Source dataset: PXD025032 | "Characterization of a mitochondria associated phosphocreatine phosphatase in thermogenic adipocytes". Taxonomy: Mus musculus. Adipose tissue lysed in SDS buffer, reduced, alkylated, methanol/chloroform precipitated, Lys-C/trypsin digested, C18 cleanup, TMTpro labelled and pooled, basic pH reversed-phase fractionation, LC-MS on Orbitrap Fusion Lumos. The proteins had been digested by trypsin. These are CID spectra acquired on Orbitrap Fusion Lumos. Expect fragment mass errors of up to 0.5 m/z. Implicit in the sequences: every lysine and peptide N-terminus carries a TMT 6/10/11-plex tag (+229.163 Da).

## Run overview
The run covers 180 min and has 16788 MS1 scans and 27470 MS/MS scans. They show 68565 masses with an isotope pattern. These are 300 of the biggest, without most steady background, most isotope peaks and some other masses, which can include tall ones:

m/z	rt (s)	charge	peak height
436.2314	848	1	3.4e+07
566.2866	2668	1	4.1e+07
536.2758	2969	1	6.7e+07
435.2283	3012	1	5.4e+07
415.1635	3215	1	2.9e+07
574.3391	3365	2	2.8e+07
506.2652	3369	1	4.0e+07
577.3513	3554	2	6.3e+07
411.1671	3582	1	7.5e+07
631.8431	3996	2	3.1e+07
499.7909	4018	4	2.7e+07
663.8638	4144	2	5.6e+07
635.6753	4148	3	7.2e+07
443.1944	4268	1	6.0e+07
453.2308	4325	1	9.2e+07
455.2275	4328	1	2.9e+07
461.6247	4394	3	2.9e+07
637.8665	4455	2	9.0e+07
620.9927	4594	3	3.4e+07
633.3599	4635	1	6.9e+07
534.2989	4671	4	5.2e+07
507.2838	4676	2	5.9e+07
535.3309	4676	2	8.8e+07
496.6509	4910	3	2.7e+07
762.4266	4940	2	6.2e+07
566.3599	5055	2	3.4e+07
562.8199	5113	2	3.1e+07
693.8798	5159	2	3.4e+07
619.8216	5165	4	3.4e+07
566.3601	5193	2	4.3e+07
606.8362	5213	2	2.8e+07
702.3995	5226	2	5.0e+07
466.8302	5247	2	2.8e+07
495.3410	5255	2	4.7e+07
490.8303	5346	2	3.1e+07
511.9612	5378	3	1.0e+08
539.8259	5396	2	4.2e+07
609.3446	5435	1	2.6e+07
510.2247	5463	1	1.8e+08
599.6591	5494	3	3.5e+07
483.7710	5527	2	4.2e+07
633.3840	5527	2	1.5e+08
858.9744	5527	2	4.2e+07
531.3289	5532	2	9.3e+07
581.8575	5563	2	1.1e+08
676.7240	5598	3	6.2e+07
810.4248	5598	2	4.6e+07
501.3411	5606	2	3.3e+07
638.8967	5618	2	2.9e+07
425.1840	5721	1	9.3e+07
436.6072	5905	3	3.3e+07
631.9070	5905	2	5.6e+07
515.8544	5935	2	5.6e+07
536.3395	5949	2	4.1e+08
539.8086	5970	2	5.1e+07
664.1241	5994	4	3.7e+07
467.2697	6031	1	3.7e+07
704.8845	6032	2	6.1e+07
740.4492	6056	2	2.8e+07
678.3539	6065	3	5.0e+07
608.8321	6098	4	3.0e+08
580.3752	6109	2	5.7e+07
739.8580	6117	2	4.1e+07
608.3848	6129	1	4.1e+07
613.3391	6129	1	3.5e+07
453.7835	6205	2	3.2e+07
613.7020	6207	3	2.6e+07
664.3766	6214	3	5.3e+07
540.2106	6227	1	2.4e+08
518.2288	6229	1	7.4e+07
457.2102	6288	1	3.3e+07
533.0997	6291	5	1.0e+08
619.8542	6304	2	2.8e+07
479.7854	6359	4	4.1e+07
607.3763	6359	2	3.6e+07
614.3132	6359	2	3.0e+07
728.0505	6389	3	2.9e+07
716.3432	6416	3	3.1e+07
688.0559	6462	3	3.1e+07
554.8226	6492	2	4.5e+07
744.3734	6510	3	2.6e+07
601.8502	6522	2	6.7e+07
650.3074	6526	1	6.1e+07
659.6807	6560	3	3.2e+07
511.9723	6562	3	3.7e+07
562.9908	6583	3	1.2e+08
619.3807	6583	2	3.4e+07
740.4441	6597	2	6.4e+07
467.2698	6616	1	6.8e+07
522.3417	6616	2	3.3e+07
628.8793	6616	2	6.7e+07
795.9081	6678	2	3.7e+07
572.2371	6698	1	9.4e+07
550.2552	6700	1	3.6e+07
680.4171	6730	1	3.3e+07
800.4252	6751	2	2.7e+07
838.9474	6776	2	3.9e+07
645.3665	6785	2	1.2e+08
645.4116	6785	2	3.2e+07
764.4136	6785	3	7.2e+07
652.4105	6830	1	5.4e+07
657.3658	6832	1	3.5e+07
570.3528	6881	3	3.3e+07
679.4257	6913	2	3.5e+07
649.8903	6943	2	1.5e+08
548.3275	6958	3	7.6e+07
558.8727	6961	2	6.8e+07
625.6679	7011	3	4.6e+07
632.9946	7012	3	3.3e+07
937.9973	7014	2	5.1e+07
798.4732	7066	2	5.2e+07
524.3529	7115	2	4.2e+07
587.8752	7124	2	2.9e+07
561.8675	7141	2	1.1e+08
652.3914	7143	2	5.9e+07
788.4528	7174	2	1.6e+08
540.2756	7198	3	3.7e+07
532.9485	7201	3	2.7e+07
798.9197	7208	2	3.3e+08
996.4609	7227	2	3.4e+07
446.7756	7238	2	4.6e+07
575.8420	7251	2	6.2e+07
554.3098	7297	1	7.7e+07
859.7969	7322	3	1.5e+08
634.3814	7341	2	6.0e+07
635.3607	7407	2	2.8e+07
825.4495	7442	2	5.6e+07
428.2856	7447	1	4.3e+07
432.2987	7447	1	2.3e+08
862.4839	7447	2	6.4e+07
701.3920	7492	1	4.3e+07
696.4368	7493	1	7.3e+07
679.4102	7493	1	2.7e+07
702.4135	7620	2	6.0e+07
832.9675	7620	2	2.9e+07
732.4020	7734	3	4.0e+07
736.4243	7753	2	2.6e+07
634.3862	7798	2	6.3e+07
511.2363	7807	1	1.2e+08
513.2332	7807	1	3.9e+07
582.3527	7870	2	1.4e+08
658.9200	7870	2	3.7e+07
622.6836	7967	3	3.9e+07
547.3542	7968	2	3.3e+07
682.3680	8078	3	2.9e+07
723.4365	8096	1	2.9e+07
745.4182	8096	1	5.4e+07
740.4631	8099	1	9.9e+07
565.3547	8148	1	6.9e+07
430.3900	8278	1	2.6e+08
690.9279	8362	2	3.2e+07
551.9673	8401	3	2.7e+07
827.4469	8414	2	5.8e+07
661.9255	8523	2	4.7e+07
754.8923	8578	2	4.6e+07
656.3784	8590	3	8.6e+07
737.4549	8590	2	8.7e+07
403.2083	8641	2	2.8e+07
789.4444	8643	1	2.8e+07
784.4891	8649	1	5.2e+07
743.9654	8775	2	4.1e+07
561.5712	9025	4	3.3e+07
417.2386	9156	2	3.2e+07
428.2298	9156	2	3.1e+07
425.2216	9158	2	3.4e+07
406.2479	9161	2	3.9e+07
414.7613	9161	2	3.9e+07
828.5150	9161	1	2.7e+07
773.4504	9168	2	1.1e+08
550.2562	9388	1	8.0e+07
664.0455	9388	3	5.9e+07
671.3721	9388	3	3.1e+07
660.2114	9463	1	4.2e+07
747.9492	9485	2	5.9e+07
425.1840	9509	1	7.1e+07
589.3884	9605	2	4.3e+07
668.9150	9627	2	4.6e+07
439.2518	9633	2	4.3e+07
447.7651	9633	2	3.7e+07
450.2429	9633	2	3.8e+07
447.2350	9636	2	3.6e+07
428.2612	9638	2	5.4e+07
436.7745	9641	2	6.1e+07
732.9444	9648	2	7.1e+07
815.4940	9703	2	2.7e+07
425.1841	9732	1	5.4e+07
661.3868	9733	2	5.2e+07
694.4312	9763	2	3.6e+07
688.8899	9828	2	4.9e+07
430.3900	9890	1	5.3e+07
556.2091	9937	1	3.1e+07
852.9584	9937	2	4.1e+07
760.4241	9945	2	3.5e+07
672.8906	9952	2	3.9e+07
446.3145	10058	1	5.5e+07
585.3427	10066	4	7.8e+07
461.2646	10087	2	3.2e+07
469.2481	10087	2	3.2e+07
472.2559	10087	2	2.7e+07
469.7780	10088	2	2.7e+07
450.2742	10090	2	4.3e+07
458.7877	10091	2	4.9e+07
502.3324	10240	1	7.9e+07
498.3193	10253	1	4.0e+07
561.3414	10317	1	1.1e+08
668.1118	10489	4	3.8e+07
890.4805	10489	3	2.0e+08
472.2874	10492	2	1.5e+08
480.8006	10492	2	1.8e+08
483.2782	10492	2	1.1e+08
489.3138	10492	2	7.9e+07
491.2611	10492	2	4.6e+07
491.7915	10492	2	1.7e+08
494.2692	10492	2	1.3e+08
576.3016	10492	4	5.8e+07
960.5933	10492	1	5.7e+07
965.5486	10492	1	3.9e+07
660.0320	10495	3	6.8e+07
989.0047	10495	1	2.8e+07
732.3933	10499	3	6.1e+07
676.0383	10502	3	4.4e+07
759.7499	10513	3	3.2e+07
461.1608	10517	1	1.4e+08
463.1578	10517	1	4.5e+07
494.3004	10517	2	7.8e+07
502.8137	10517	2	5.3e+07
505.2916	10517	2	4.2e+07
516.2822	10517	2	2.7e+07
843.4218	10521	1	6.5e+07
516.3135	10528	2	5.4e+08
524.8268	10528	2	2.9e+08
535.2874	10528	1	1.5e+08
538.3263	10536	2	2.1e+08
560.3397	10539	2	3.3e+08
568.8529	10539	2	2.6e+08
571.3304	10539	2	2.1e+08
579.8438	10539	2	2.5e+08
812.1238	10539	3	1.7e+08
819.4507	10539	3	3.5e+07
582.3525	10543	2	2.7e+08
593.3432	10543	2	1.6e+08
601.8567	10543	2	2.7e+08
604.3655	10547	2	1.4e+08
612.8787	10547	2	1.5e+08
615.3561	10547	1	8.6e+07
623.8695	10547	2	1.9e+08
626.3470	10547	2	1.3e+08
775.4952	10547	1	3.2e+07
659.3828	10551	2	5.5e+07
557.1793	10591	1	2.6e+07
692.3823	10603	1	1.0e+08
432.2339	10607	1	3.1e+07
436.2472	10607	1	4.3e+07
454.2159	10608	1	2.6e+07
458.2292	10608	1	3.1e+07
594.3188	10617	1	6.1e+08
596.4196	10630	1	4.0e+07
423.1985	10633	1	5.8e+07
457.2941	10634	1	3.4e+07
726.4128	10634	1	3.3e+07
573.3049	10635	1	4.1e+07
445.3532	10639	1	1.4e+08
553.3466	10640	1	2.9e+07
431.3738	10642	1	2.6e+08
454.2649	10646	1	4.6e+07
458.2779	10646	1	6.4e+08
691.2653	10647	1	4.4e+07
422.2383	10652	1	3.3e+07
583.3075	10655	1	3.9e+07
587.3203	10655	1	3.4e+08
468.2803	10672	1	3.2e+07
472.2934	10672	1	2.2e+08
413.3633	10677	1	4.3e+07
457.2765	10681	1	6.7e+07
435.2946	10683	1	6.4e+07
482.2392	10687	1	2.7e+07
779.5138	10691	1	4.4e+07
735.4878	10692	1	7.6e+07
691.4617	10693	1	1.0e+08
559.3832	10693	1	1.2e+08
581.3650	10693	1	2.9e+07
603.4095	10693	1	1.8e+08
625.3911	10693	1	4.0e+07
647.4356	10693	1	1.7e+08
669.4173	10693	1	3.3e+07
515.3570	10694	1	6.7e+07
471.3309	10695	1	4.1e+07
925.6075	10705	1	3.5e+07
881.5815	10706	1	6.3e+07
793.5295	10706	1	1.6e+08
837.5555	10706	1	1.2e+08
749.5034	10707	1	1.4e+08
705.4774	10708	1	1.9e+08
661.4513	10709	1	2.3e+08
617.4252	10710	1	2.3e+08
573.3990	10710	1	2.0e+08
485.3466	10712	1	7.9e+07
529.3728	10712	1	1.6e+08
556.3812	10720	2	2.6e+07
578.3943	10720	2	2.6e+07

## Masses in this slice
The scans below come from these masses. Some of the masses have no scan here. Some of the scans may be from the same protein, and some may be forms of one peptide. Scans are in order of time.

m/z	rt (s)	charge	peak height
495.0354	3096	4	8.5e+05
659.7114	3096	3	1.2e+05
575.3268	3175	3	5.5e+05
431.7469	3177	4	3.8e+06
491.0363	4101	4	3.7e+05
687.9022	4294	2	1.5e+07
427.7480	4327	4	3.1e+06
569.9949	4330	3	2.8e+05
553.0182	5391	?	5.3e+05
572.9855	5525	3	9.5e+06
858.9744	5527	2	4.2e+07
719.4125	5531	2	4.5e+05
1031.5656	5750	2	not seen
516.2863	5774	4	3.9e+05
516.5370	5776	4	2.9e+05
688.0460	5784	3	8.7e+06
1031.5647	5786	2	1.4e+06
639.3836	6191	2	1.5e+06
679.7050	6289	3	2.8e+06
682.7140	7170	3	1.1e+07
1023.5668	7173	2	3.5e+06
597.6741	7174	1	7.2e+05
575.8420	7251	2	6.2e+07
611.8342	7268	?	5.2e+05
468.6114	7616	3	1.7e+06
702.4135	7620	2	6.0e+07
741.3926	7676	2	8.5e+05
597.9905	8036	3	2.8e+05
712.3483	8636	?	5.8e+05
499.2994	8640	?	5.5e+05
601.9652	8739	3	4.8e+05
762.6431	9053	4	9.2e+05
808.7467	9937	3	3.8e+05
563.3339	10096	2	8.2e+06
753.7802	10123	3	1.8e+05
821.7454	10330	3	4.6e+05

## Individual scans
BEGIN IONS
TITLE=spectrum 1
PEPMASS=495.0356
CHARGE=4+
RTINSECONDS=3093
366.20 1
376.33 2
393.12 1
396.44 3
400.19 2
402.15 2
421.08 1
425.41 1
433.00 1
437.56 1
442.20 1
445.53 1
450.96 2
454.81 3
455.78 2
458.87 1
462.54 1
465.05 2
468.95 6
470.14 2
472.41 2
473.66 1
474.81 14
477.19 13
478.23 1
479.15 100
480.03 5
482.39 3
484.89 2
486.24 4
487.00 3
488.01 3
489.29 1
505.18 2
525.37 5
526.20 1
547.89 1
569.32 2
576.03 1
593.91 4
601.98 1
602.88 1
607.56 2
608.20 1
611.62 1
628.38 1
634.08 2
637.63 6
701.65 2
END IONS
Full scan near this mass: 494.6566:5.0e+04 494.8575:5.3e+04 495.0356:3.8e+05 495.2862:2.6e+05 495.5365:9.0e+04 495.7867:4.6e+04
Putative IDs:
1. M[Oxidation]QAQSHLHGIKPR: 0.98
From: Mitochondrial brown fat uncoupling protein 1 (Ucp1, P12242)
Assigned peaks: 468.95 is y6++, 477.19 is a2, 525.37 is y7++, 593.91 is y8++, 637.63 is y9++, 701.65 is y10++

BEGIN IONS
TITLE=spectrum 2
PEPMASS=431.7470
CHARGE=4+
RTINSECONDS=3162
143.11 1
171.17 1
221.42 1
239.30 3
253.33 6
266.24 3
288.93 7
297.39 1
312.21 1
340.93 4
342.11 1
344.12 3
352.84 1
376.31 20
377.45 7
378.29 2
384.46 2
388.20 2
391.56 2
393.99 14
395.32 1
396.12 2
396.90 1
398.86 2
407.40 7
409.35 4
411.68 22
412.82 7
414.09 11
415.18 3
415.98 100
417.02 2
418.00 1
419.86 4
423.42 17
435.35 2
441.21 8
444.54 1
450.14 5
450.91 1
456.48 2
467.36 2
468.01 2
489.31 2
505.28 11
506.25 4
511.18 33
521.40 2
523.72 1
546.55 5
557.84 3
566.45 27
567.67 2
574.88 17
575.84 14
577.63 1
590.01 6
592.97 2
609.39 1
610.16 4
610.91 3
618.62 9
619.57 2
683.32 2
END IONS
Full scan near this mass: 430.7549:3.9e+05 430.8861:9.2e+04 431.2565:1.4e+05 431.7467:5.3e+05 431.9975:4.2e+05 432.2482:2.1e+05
Compared with scan 1, this peptide measures about 253.15 Da lighter. Moved by the same mass, divided by the ion's charge: that scan's y7++ to 398.86 (y5++ here), y8++ to 467.36 (y6++ here), y9++ to 511.18 (y7++ here), y10++ to 574.88 (y8++ here).
Putative IDs:
1. M[Oxidation]QAQSHLHGIK: 0.99
From: Mitochondrial brown fat uncoupling protein 1 (Ucp1, P12242)
Assigned peaks: 376.31 is y1, 377.45 is y1 isotope, 393.99 is b8+++, 398.86 is y5++, 467.36 is y6++, 489.31 is y2, 505.28 is b2, 506.25 is b2 isotope, 511.18 is y7++, 521.40 is b7++, 546.55 is y3, 574.88 is y8++, 590.01 is b8++, 618.62 is b9++

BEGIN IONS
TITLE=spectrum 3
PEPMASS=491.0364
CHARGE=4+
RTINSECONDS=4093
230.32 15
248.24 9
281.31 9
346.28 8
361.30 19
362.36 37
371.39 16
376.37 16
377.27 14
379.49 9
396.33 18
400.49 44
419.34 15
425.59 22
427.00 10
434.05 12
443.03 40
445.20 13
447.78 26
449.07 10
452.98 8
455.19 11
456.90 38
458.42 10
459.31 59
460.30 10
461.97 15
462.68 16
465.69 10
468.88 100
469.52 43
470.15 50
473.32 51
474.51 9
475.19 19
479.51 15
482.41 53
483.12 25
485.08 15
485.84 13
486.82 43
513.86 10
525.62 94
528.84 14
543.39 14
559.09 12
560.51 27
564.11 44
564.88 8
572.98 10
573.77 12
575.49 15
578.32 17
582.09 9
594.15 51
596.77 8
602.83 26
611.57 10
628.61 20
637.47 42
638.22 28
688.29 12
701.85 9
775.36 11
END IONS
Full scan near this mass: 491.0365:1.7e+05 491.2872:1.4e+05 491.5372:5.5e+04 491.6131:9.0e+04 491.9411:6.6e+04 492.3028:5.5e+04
Against scan 1, this peptide measures about 16.00 Da lighter. Recurring here: scan 1's y6++, y7++, y8++ and y9++.
Putative IDs:
1. MQAQSHLHGIKPR: 0.99
From: Mitochondrial brown fat uncoupling protein 1 (Ucp1, P12242)
Assigned peaks: 361.30 is b1, 400.49 is y5++, 456.90 is b6++, 468.88 is y6++, 486.82 is precursor-H2O++++, 525.62 is y7++, 564.11 is b11+++, 582.09 is b8++, 594.15 is y8++, 637.47 is y9++, 688.29 is b4, 775.36 is b5

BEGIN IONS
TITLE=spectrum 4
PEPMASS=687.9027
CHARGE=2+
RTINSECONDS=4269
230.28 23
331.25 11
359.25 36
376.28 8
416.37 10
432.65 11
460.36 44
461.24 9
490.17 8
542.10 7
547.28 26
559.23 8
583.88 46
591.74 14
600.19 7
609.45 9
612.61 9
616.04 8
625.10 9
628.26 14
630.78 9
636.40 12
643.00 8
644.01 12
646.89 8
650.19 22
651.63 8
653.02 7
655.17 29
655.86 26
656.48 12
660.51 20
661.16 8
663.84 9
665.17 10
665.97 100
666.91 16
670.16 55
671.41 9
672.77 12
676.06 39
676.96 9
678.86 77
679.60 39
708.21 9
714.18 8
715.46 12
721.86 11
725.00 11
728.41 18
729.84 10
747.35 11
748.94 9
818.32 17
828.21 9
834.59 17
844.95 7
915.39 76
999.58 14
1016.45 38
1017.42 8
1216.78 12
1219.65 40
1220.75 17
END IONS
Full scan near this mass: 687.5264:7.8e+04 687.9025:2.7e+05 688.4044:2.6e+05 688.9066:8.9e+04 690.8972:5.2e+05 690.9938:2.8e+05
Putative IDs:
1. ETPASLGNK: 0.99
From: Mitochondrial brown fat uncoupling protein 1 (Ucp1, P12242)
Assigned peaks: 331.25 is a1, 359.25 is b1, 376.28 is y1, 460.36 is b2, 461.24 is b2 isotope, 490.17 is y2, 547.28 is y3, 600.19 is a4, 628.26 is b4, 660.51 is y4, 678.86 is precursor-H2O++, 715.46 is b5, 747.35 is y5, 818.32 is y6, 915.39 is y7, 999.58 is b8 or y8-NH3, 1016.45 is y8, 1017.42 is y8 isotope

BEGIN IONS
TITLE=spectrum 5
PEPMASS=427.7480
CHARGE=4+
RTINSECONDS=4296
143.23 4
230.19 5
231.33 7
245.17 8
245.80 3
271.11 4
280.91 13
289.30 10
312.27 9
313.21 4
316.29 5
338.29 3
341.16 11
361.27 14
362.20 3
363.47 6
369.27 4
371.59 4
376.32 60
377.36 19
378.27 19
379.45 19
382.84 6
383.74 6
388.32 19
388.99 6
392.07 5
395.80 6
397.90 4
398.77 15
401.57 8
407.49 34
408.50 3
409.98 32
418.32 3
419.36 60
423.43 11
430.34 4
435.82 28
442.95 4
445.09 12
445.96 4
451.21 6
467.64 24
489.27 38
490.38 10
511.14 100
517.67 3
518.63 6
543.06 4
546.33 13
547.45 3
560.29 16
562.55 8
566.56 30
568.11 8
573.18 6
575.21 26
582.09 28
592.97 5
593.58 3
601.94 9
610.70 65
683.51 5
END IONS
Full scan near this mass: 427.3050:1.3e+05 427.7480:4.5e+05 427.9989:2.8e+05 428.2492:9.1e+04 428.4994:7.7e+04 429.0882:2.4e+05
Against scan 2, this peptide measures about 16.00 Da lighter. Recurring here: scan 2's y1, y3, y5++, y6++, y7++ and y8++. Moved by the same mass, divided by the ion's charge: scan 2's b8++ to 582.09.
Putative IDs:
1. MQAQSHLHGIK: 0.99
From: Mitochondrial brown fat uncoupling protein 1 (Ucp1, P12242)
Assigned peaks: 245.17 is y2++ or b2++, 341.16 is y7+++, 361.27 is b1, 362.20 is b1 isotope, 376.32 is y1, 377.36 is y1 isotope, 388.32 is b5++ or b8+++, 398.77 is y5++, 407.49 is y9+++ or b9+++, 423.43 is precursor-H2O++++, 445.09 is b10+++, 467.64 is y6++, 489.27 is b2 or y2, 511.14 is y7++, 546.33 is y3, 547.45 is y3 isotope, 560.29 is b3, 575.21 is y8++, 582.09 is b8++, 610.70 is y9++ or b9++, 683.51 is y4

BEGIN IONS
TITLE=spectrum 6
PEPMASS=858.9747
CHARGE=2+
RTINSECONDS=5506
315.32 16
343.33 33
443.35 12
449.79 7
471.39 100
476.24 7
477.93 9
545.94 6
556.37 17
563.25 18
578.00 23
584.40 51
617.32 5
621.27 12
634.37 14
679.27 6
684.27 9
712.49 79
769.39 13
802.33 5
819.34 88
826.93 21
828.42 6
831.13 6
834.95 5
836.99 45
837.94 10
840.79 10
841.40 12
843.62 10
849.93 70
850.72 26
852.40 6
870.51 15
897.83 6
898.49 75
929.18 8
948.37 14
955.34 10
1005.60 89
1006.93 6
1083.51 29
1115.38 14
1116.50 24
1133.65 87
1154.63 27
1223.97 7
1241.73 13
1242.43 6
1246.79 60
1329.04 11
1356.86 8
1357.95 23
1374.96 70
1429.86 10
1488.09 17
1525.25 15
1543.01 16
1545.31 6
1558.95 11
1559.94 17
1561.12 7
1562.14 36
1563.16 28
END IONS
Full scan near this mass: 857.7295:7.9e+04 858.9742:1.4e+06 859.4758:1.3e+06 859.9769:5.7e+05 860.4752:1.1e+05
Putative IDs:
1. LQIQGEGQASSTIR: 0.99
From: Mitochondrial brown fat uncoupling protein 1 (Ucp1, P12242)
Assigned peaks: 315.32 is a1, 343.33 is b1, 443.35 is a2, 471.39 is b2, 476.24 is y4, 556.37 is a3, 563.25 is y5, 584.40 is b3, 617.32 is y6-NH3, 634.37 is y6, 712.49 is b4, 769.39 is b5, 802.33 is y8-NH3, 819.34 is y8, 849.93 is precursor-H2O++, 870.51 is a6, 898.49 is b6, 948.37 is y9, 955.34 is b7, 1005.60 is y10, 1083.51 is b8, 1116.50 is y11-NH3, 1133.65 is y11, 1154.63 is b9, 1241.73 is b10, 1246.79 is y12, 1374.96 is y13, 1429.86 is b12, 1543.01 is b13

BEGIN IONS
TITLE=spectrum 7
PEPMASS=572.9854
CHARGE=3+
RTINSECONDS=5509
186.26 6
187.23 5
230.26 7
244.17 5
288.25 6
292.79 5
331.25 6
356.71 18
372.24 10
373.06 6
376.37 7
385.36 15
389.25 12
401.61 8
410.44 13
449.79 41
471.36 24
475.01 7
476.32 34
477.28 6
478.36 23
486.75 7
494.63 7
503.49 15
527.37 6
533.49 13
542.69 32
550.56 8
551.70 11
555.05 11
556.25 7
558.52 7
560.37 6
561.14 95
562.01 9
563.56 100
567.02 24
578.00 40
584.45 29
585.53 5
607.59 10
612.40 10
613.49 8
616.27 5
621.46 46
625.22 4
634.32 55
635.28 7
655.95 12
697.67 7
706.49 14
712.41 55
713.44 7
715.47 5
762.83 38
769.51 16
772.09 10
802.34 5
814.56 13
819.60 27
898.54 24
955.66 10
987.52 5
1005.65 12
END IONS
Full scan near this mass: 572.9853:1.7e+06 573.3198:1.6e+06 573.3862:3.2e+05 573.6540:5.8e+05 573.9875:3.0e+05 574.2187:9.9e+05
The same neutral mass as scan 6, in a different charge state and at about the same time. The peaks in common include that scan's b4, b5, b6, b7, y4, y6, y8 and y10.
Putative IDs:
1. LQIQGEGQASSTIR: 0.99
From: Mitochondrial brown fat uncoupling protein 1 (Ucp1, P12242)
Assigned peaks: 288.25 is y2, 372.24 is y3-NH3, 385.36 is b5++, 389.25 is y3, 410.44 is y8++, 449.79 is b6++, 471.36 is b2, 475.01 is y9++, 476.32 is y4, 477.28 is y4 isotope, 478.36 is b7++, 503.49 is y10++, 533.49 is b8-H2O++, 542.69 is b8++, 578.00 is b9++, 584.45 is b3, 585.53 is b3 isotope, 612.40 is b10-H2O++, 621.46 is b10++, 634.32 is y6, 635.28 is y6 isotope, 655.95 is b11-H2O++, 706.49 is b12-H2O++, 712.41 is b4, 713.44 is b4 isotope, 715.47 is b12++, 769.51 is b5, 772.09 is b13++, 819.60 is y8, 898.54 is b6, 955.66 is b7, 987.52 is y10-H2O, 1005.65 is y10

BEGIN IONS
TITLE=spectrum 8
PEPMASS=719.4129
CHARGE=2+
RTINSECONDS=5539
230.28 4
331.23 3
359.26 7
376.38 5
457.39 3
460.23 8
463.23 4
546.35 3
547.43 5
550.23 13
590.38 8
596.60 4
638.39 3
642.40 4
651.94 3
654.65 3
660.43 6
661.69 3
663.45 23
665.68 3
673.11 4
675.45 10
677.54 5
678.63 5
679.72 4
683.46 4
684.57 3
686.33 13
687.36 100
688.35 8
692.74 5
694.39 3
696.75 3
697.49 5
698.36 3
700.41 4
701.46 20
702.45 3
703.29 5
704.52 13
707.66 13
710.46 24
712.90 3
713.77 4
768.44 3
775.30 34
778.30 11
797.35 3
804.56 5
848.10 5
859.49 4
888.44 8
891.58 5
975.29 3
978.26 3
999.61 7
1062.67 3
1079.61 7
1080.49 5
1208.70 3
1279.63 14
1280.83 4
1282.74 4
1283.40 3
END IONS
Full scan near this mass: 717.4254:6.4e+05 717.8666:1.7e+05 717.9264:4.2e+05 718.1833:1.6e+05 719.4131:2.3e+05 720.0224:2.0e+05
Putative IDs:
1. ETSLDISSK: 0.99
From: Microtubule-associated protein 1A (Map1a, Q9QYR6)
Assigned peaks: 331.23 is a1, 376.38 is y1, 460.23 is b2, 463.23 is y2, 547.43 is b3, 550.23 is y3, 642.40 is b4-H2O, 660.43 is b4, 663.45 is y4, 710.46 is precursor-H2O++, 775.30 is b5, 778.30 is y5, 888.44 is b6, 891.58 is y6, 1079.61 is y8, 1080.49 is y8 isotope

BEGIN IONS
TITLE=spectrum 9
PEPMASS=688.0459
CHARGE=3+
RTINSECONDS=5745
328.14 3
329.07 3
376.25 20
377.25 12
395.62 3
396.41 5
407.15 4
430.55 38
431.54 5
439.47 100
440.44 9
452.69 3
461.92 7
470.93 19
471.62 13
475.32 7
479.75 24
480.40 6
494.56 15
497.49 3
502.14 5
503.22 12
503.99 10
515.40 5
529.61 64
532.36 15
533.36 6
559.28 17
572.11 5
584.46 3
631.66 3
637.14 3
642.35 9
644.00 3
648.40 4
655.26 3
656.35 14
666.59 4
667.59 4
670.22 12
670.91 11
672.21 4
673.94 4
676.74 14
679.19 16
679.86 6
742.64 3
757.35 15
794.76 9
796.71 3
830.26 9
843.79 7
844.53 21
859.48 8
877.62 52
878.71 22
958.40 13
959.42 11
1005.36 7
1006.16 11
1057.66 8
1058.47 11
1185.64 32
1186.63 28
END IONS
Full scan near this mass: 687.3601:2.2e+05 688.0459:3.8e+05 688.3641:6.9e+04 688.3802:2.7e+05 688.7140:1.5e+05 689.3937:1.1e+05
Putative IDs:
1. VNPTTSEVQPTM[Oxidation]GVK: 0.99
From: Mitochondrial brown fat uncoupling protein 1 (Ucp1, P12242)
Assigned peaks: 376.25 is y1, 439.47 is y6++, 470.93 is b7-H2O++, 475.32 is y2, 479.75 is b7++, 503.22 is y7++, 515.40 is y3-NH3, 529.61 is b8++, 532.36 is y3, 533.36 is y3 isotope, 584.46 is b9-H2O++, 679.19 is y4, 794.76 is b13++, 859.48 is y6-H2O, 877.62 is y6, 878.71 is y6 isotope, 958.40 is b7, 1005.36 is y7, 1057.66 is b8, 1185.64 is b9, 1186.63 is b9 isotope

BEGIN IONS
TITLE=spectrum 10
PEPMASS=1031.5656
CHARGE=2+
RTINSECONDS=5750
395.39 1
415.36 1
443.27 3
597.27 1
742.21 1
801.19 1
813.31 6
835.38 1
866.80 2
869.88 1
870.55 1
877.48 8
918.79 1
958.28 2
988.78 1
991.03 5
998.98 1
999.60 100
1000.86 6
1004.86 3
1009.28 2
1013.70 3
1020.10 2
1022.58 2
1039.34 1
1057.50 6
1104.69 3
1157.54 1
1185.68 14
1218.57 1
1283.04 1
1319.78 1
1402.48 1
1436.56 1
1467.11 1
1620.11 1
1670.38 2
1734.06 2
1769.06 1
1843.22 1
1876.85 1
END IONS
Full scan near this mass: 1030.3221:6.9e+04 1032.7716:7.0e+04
The same neutral mass as scan 9, at another charge and at about the same time. Recurring here: scan 9's b7, b8, b9 and y6.
Putative IDs:
1. VNPTTSEVQPTM[Oxidation]GVK: 0.99
From: Mitochondrial brown fat uncoupling protein 1 (Ucp1, P12242)
Assigned peaks: 443.27 is b2, 877.48 is y6, 958.28 is b7, 1057.50 is b8, 1104.69 is y8, 1185.68 is b9, 1734.06 is y14

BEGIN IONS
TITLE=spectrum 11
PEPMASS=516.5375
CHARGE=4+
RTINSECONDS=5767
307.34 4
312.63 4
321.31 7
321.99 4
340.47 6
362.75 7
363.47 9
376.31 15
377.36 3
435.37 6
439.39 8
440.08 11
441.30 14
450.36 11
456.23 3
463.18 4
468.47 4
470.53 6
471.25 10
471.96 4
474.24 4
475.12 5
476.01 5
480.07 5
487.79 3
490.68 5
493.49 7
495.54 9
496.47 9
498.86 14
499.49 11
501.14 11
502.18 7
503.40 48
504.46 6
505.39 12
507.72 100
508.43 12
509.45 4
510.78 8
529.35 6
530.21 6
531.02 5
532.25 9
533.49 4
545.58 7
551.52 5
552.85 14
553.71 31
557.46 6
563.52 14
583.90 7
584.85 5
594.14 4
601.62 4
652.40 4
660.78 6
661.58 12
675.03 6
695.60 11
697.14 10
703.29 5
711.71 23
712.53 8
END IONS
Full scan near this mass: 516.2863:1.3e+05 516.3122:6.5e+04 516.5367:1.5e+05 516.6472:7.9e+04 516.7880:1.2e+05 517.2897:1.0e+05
Putative IDs:
1. VNPTTSEVQPTM[Oxidation]GVK selected as M+1: 0.98
From: Mitochondrial brown fat uncoupling protein 1 (Ucp1, P12242)
Assigned peaks: 376.31 is y1, 377.36 is y1 isotope, 503.40 is y7++, 532.25 is y3, 552.85 is y8++, 711.71 is y11++

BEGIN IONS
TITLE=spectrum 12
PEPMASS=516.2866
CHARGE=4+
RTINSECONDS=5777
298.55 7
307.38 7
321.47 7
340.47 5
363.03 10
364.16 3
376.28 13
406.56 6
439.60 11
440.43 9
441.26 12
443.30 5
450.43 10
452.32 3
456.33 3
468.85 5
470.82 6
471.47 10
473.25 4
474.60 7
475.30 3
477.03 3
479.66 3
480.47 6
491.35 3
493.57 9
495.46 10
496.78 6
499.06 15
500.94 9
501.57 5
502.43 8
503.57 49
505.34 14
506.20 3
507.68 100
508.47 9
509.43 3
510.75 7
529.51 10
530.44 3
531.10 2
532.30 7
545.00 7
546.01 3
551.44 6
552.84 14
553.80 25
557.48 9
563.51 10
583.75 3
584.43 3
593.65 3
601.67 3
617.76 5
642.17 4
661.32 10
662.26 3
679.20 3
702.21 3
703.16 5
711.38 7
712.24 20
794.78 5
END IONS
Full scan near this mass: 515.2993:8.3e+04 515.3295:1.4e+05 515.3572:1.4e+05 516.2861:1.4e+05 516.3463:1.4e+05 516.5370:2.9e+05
The same neutral mass as scan 9, in a different charge state. Recurring here: that scan's b8++, y1, y2, y3 and y7++.
Putative IDs:
1. VNPTTSEVQPTM[Oxidation]GVK: 0.99
From: Mitochondrial brown fat uncoupling protein 1 (Ucp1, P12242)
Assigned peaks: 376.28 is y1, 443.30 is b2, 475.30 is y2, 503.57 is y7++, 529.51 is b8++, 532.30 is y3, 552.84 is y8++, 661.32 is y10++ or y4-H2O

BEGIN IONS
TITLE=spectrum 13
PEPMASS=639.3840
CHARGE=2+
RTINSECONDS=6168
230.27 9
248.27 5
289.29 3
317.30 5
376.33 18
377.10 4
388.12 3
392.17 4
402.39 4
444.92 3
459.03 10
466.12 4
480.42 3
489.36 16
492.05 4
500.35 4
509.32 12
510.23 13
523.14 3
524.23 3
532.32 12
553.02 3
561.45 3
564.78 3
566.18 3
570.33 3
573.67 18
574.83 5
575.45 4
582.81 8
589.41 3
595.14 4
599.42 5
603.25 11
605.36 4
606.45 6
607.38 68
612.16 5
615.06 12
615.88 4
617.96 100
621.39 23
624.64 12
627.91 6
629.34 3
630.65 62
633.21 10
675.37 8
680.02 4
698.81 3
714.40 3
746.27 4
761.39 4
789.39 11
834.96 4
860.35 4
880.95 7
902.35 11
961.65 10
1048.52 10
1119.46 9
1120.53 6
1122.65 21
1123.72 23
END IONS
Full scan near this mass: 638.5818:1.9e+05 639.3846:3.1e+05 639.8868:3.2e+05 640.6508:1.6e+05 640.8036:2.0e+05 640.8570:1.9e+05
Putative IDs:
1. STNAWLK: 0.99
From: Cd155 (Pvr, Q91WP1)
Assigned peaks: 289.29 is a1, 317.30 is b1, 376.33 is y1, 489.36 is y2, 532.32 is b3, 603.25 is b4, 630.65 is precursor-H2O++, 675.37 is y3, 761.39 is a5, 789.39 is b5, 902.35 is b6, 961.65 is y6

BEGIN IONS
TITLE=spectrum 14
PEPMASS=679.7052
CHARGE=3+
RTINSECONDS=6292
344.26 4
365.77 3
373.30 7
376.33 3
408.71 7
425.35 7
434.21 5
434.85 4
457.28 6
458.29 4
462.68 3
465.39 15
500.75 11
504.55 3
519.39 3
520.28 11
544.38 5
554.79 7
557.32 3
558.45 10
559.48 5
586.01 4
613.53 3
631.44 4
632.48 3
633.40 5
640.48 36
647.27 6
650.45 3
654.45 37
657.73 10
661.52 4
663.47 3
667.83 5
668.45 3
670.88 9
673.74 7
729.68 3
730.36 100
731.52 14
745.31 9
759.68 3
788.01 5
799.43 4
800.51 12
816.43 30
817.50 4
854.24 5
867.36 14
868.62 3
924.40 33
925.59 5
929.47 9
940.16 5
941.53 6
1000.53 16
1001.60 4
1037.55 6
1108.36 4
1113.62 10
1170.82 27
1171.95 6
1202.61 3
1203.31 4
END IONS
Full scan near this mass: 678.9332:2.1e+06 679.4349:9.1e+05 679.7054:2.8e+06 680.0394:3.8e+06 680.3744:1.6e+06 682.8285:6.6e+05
Putative IDs:
1. TNVSGGAIALGHPLGGSGSR: 0.99
From: 3-ketoacyl-CoA thiolase, mitochondrial (Acaa2, Q8BWT1)
Assigned peaks: 434.21 is y9++, 462.68 is y10++, 465.39 is b8++, 500.75 is b9++, 519.39 is y11++, 520.28 is y6, 544.38 is b3, 554.79 is y12++, 557.32 is b10++, 631.44 is b4, 633.40 is y7, 654.45 is b12++, 730.36 is y8, 731.52 is y8 isotope, 745.31 is b6, 799.43 is b7-NH3, 816.43 is b7 or b16++, 867.36 is y9, 924.40 is y10, 925.59 is y10 isotope, 929.47 is b8, 1000.53 is b9, 1001.60 is b9 isotope, 1037.55 is y11, 1113.62 is b10, 1170.82 is b11, 1171.95 is b11 isotope

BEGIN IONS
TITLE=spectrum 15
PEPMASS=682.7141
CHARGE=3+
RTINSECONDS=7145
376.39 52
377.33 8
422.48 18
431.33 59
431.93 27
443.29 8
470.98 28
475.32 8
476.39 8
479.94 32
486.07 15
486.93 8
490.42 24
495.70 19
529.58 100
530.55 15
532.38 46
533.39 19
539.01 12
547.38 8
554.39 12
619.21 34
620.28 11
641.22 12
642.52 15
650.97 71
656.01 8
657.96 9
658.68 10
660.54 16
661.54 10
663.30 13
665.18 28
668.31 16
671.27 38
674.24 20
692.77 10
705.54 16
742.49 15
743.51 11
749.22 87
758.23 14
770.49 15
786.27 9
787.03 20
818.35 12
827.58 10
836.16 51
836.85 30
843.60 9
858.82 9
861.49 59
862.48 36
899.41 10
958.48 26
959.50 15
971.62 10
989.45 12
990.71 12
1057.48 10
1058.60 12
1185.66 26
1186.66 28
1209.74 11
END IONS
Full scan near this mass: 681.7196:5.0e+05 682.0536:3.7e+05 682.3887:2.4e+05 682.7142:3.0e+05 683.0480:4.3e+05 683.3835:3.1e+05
Relative to scan 9, the neutral mass is about 16.00 Da lighter. Shared peaks include scan 9's b7, b7++, b8, b8++, b9, y1, y2 and y3. Moved by the same mass, divided by the ion's charge: that scan's y4 to 663.30, y6 to 861.49, y6++ to 431.33.
Putative IDs:
1. VNPTTSEVQPTMGVK: 0.99
From: Mitochondrial brown fat uncoupling protein 1 (Ucp1, P12242)
Assigned peaks: 376.39 is y1, 377.33 is y1 isotope, 431.33 is y6++, 443.29 is b2, 475.32 is y2, 479.94 is b7++, 529.58 is b8++, 532.38 is y3, 533.39 is y3 isotope, 663.30 is y4, 742.49 is b5, 836.16 is b14++, 861.49 is y6, 862.48 is y6 isotope, 958.48 is b7, 959.50 is b7 isotope, 1057.48 is b8, 1185.66 is b9

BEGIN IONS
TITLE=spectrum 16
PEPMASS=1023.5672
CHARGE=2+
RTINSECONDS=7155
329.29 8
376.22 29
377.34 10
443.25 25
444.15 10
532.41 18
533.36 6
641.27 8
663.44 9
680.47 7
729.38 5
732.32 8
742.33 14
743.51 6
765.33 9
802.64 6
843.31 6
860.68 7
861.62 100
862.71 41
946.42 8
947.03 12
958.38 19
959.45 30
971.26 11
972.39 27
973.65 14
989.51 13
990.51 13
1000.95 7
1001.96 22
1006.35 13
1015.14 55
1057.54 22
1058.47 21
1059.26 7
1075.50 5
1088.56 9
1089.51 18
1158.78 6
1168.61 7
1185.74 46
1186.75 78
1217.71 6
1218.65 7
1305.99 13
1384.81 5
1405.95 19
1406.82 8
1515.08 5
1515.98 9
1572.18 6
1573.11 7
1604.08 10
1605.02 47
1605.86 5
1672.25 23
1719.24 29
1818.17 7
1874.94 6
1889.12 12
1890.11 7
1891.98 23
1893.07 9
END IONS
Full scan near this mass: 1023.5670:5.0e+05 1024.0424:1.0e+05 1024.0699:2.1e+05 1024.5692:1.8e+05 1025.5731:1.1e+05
Same neutral mass as scan 15, in a different charge state and at about the same time. Recurring here: scan 15's b5, b7, b8, b9, y1, y3, y4 and y6.
Putative IDs:
1. VNPTTSEVQPTMGVK: 0.99
From: Mitochondrial brown fat uncoupling protein 1 (Ucp1, P12242)
Assigned peaks: 329.29 is b1, 376.22 is y1, 377.34 is y1 isotope, 443.25 is b2, 444.15 is b2 isotope, 532.41 is y3, 533.36 is y3 isotope, 641.27 is b4, 663.44 is y4, 742.33 is b5, 743.51 is b5 isotope, 802.64 is y13++, 861.62 is y6, 862.71 is y6 isotope, 958.38 is b7, 972.39 is y7-NH3, 989.51 is y7, 1057.54 is b8, 1088.56 is y8, 1168.61 is b9-NH3, 1185.74 is b9, 1217.71 is y9, 1405.95 is y11, 1406.82 is y11 isotope, 1604.08 is y13

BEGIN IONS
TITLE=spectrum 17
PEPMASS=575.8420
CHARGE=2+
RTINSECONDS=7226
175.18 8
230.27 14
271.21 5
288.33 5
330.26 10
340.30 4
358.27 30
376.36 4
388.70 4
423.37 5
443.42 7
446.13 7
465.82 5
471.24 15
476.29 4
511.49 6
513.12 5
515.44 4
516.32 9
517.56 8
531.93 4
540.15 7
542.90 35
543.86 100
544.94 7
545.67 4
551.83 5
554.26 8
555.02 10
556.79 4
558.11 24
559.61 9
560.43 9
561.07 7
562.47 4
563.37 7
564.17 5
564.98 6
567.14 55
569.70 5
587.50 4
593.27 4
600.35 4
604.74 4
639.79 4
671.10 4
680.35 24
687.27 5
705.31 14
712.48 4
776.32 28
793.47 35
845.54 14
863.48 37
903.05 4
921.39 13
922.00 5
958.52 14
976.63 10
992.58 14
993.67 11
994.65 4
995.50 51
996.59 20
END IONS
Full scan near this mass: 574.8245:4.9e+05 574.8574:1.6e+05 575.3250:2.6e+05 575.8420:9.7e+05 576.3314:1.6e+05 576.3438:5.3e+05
Putative IDs:
1. QISFASLR: 0.99
From: Mitochondrial brown fat uncoupling protein 1 (Ucp1, P12242)
Assigned peaks: 175.18 is y1, 271.21 is y2-NH3, 330.26 is a1, 358.27 is b1, 443.42 is a2, 446.13 is y4, 471.24 is b2, 558.11 is b3, 567.14 is precursor-H2O++, 593.27 is y5, 680.35 is y6, 687.27 is b4-H2O, 705.31 is b4, 776.32 is b5 or y7-NH3, 793.47 is y7, 845.54 is b6-H2O, 863.48 is b6, 958.52 is b7-H2O, 976.63 is b7

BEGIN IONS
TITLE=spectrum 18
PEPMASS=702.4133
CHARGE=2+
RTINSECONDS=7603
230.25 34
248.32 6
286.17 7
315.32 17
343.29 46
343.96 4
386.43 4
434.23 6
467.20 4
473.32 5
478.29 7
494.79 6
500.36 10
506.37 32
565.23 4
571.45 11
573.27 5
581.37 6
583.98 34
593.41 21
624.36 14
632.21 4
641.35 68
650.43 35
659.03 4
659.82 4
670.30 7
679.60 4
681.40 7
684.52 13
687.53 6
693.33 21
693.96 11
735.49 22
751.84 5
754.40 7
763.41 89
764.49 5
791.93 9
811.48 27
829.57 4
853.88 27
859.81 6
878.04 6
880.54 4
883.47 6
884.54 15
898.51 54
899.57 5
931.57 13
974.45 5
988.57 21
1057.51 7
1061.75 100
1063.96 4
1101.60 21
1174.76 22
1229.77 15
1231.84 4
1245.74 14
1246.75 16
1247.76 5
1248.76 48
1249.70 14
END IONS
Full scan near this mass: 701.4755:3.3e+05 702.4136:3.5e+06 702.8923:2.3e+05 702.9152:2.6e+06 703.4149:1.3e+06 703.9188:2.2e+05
Putative IDs:
1. LYSGLPAGIQR: 0.99
From: Mitochondrial brown fat uncoupling protein 1 (Ucp1, P12242)
Assigned peaks: 286.17 is y2-NH3, 315.32 is a1, 343.29 is b1, 473.32 is y4, 478.29 is a2, 506.37 is b2, 593.41 is b3, 624.36 is y6-NH3, 641.35 is y6, 650.43 is b4, 693.33 is precursor-H2O++, 735.49 is a5, 754.40 is y7, 763.41 is b5, 764.49 is b5 isotope, 811.48 is y8, 880.54 is y9-H2O, 898.51 is y9, 899.57 is y9 isotope, 931.57 is b7, 988.57 is b8, 1061.75 is y10, 1101.60 is b9, 1229.77 is b10

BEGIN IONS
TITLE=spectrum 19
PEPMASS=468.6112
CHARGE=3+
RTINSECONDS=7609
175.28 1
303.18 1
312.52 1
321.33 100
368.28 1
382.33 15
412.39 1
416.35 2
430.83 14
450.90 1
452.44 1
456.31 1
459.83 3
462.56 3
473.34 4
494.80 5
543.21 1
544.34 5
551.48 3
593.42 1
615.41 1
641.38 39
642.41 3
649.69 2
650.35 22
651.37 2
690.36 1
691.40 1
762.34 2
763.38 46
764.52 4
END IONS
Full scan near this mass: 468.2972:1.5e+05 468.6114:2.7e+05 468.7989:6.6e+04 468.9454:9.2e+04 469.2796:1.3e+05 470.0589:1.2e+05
The same neutral mass as scan 18, at another charge and at about the same time. Shared peaks include scan 18's b4, b5, y4 and y6.
Putative IDs:
1. LYSGLPAGIQR: 0.99
From: Mitochondrial brown fat uncoupling protein 1 (Ucp1, P12242)
Assigned peaks: 321.33 is y6++, 382.33 is b5++, 430.83 is b6++, 473.34 is y4, 494.80 is b8++, 544.34 is y5, 551.48 is b9++, 641.38 is y6, 642.41 is y6 isotope, 650.35 is b4, 651.37 is b4 isotope, 763.38 is b5, 764.52 is b5 isotope

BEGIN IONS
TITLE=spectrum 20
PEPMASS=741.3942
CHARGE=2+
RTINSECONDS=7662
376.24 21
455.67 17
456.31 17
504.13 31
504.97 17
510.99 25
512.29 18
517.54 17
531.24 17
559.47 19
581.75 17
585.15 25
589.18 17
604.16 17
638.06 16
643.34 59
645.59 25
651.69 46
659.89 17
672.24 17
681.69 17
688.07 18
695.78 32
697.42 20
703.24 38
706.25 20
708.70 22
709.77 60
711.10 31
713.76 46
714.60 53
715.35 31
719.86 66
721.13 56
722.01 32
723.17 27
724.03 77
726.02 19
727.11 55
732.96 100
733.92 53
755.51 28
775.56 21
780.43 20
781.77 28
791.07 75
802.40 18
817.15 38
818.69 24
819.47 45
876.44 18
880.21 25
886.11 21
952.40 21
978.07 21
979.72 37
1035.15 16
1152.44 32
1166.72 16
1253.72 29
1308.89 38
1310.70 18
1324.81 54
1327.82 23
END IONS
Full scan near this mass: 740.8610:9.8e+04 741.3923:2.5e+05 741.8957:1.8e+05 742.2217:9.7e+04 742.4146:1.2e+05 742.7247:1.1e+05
Putative IDs: none found

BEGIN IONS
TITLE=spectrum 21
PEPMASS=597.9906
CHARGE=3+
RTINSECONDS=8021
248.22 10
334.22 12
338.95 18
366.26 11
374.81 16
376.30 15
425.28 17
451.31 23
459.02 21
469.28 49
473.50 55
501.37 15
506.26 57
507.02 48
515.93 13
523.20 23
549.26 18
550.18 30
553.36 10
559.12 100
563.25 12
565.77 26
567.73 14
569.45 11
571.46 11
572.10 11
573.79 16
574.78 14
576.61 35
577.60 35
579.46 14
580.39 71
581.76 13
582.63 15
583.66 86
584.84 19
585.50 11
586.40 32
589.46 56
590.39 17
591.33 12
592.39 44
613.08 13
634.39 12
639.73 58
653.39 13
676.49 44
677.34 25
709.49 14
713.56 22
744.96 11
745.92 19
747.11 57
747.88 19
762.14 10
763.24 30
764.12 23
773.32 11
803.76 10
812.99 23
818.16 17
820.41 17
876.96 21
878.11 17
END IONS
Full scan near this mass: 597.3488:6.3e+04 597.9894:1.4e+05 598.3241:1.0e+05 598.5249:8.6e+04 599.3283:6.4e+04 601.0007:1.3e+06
Putative IDs: unassigned

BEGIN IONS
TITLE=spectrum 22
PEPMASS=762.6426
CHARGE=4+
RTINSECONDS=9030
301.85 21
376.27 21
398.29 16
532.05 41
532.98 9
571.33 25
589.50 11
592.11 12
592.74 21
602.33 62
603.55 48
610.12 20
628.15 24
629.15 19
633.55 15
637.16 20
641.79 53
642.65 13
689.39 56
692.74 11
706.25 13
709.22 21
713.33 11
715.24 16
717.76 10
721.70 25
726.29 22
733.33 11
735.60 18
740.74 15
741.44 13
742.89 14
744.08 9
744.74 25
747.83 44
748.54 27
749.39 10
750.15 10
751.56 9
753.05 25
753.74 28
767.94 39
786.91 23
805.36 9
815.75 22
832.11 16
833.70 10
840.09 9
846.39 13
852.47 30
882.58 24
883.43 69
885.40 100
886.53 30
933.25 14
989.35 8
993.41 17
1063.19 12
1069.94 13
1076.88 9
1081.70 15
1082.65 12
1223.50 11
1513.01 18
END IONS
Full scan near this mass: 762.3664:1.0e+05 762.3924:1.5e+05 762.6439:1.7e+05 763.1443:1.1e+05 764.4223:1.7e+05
Putative IDs: none found

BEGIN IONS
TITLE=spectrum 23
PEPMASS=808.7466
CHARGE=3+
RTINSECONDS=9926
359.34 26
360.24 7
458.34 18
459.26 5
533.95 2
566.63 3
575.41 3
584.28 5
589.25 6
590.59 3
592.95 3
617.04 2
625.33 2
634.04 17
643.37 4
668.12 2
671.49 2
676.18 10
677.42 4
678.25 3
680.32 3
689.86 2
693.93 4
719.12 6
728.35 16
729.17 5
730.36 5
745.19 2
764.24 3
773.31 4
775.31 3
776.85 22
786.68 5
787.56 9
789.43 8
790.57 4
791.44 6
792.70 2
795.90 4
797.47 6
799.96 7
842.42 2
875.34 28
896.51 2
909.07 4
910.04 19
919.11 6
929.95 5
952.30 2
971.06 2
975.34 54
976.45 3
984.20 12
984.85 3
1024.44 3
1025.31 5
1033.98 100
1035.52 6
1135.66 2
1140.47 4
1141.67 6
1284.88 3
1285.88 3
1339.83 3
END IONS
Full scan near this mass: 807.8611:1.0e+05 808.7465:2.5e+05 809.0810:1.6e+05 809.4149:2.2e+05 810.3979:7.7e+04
Putative IDs:
1. EPGSQPGTTTVTSYLSMVPSR: 0.99
From: Cd155 (Pvr, Q91WP1)
Assigned peaks: 359.34 is y3 or b1, 458.34 is y4, 459.26 is y4 isotope, 589.25 is y5, 634.04 is b11-H2O++, 676.18 is y6, 728.35 is b5, 729.17 is b5 isotope, 789.43 is y7, 790.57 is y7 isotope, 875.34 is b15++, 975.34 is b17-H2O++, 984.20 is b17++, 1033.98 is y20++ or b18++, 1140.47 is y10

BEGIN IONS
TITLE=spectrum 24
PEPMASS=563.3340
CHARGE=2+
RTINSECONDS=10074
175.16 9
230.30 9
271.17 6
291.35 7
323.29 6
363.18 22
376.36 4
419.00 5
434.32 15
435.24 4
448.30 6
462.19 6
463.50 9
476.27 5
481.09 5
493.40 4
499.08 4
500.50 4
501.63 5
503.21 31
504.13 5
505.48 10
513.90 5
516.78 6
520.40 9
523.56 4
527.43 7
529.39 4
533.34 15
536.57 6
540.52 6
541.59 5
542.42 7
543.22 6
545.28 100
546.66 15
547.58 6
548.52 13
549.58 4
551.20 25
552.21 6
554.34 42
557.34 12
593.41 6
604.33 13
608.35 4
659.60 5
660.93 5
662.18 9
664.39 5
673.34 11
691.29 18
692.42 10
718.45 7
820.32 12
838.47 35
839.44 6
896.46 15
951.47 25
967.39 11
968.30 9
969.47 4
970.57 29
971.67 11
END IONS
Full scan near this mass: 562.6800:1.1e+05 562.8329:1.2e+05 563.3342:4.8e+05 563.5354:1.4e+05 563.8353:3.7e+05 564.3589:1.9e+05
Putative IDs:
1. GFVASFLR: 0.99
From: Mitochondrial brown fat uncoupling protein 1 (Ucp1, P12242)
Assigned peaks: 175.16 is y1, 271.17 is y2-NH3, 434.32 is b2, 435.24 is y3, 505.48 is a3, 533.34 is b3, 554.34 is precursor-H2O++, 593.41 is y5, 604.33 is b4, 673.34 is b5-H2O, 691.29 is b5, 692.42 is y6, 838.47 is b6, 951.47 is b7

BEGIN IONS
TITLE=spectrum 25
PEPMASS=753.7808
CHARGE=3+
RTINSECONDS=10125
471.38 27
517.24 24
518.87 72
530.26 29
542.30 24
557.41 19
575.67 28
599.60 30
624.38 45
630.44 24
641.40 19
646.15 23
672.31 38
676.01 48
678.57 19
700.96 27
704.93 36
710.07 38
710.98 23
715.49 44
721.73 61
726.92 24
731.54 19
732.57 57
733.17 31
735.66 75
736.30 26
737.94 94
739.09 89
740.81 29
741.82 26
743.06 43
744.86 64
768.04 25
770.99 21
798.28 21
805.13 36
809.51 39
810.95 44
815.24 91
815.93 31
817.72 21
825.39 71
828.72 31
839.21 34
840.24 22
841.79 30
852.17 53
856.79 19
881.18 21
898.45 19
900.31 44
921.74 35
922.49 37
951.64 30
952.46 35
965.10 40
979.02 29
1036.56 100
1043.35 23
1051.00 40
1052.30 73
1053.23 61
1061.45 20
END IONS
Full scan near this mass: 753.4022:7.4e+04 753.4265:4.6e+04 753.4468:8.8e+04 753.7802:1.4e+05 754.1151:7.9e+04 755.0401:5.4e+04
Putative IDs:
1. TEGLPKLYSGLPAGIQR selected as M+1: 0.99
From: Mitochondrial brown fat uncoupling protein 1 (Ucp1, P12242)
Assigned peaks: 517.24 is b3, 599.60 is b7++, 630.44 is b4, 641.40 is y6, 809.51 is b11++, 815.24 is y13++, 898.45 is y9, 900.31 is y15++, 922.49 is b14++, 979.02 is b15++, 1061.45 is y10

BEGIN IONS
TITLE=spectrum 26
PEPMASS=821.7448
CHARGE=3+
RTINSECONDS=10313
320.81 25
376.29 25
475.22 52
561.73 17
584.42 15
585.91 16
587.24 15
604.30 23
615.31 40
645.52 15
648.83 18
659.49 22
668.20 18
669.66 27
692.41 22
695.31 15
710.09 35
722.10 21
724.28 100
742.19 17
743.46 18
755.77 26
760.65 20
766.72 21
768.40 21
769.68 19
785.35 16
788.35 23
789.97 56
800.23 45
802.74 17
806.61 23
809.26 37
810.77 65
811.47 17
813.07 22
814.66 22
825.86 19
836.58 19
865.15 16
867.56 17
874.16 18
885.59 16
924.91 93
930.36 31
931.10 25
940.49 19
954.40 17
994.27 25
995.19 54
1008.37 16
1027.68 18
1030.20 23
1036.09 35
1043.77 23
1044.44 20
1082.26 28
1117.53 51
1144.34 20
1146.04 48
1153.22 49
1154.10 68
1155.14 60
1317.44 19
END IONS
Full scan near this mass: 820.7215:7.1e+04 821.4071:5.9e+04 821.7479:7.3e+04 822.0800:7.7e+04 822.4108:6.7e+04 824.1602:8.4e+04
Putative IDs:
1. AANEAGYFNEEMAPIEVK + a sodium ion in place of a proton (+21.982 Da) (site open): 0.90
From: 3-ketoacyl-CoA thiolase, mitochondrial (Acaa2, Q8BWT1)
Assigned peaks: 376.29 is y1, 475.22 is y2, 584.42 is b9++ or y8++, 604.30 is y3, 615.31 is b4, 648.83 is y9++ or b10++, 724.28 is b11++, 743.46 is b6, 789.97 is b12++, 814.66 is y5, 867.56 is y6-H2O, 874.16 is b14++, 885.59 is y6, 924.91 is y14++, 930.36 is b15++, 995.19 is b16++, 1044.44 is b17++, 1082.26 is y17++

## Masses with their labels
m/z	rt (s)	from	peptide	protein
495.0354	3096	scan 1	M[Oxidation]QAQSHLHGIKPR	Ucp1
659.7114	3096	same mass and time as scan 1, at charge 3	M[Oxidation]QAQSHLHGIKPR	Ucp1
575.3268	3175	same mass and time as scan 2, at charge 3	M[Oxidation]QAQSHLHGIK	Ucp1
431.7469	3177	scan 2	M[Oxidation]QAQSHLHGIK	Ucp1
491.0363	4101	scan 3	MQAQSHLHGIKPR	Ucp1
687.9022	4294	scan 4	ETPASLGNK	Ucp1
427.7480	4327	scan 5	MQAQSHLHGIK	Ucp1
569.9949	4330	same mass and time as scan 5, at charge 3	MQAQSHLHGIK	Ucp1
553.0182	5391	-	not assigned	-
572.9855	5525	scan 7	LQIQGEGQASSTIR	Ucp1
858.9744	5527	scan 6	LQIQGEGQASSTIR	Ucp1
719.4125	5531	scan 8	ETSLDISSK	Map1a
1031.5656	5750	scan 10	VNPTTSEVQPTM[Oxidation]GVK	Ucp1
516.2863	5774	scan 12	VNPTTSEVQPTM[Oxidation]GVK	Ucp1
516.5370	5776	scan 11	VNPTTSEVQPTM[Oxidation]GVK selected as M+1	Ucp1
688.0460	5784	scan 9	VNPTTSEVQPTM[Oxidation]GVK	Ucp1
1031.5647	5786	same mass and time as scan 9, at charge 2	VNPTTSEVQPTM[Oxidation]GVK	Ucp1
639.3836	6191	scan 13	STNAWLK	Pvr
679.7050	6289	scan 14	TNVSGGAIALGHPLGGSGSR	Acaa2
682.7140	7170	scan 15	VNPTTSEVQPTMGVK	Ucp1
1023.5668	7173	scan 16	VNPTTSEVQPTMGVK	Ucp1
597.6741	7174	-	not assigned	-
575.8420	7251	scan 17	QISFASLR	Ucp1
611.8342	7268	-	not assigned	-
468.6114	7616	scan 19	LYSGLPAGIQR	Ucp1
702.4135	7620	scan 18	LYSGLPAGIQR	Ucp1
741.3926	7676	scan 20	not assigned	-
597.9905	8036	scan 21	not assigned	-
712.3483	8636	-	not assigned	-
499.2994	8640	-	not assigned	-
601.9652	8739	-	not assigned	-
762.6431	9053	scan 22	not assigned	-
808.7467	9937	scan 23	EPGSQPGTTTVTSYLSMVPSR	Pvr
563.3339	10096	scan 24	GFVASFLR	Ucp1
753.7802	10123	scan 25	TEGLPKLYSGLPAGIQR selected as M+1	Ucp1
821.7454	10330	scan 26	AANEAGYFNEEMAPIEVK and a sodium ion in place of a proton (+21.982 Da), position not fixed by the fragments	Acaa2

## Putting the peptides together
- Scans 1, 2, 3, 4, 5, 6, 7, 9, 10, 11, 12, 15, 16, 17, 18, 19, 24 and 25: 9 peptides of Mitochondrial brown fat uncoupling protein 1 (Ucp1, P12242). These scans cover residues 2-16, 41-54, 68-92, 108-116, 141-153 and 270-277 of its 307 residues.
- Scans 13 and 23: 2 peptides of Cd155 (Pvr, Q91WP1). These scans cover residues 134-140 and 192-212 of its 408 residues.
- Scans 14 and 26: 2 peptides of 3-ketoacyl-CoA thiolase, mitochondrial (Acaa2, Q8BWT1). These scans cover residues 192-209 and 341-360 of its 397 residues.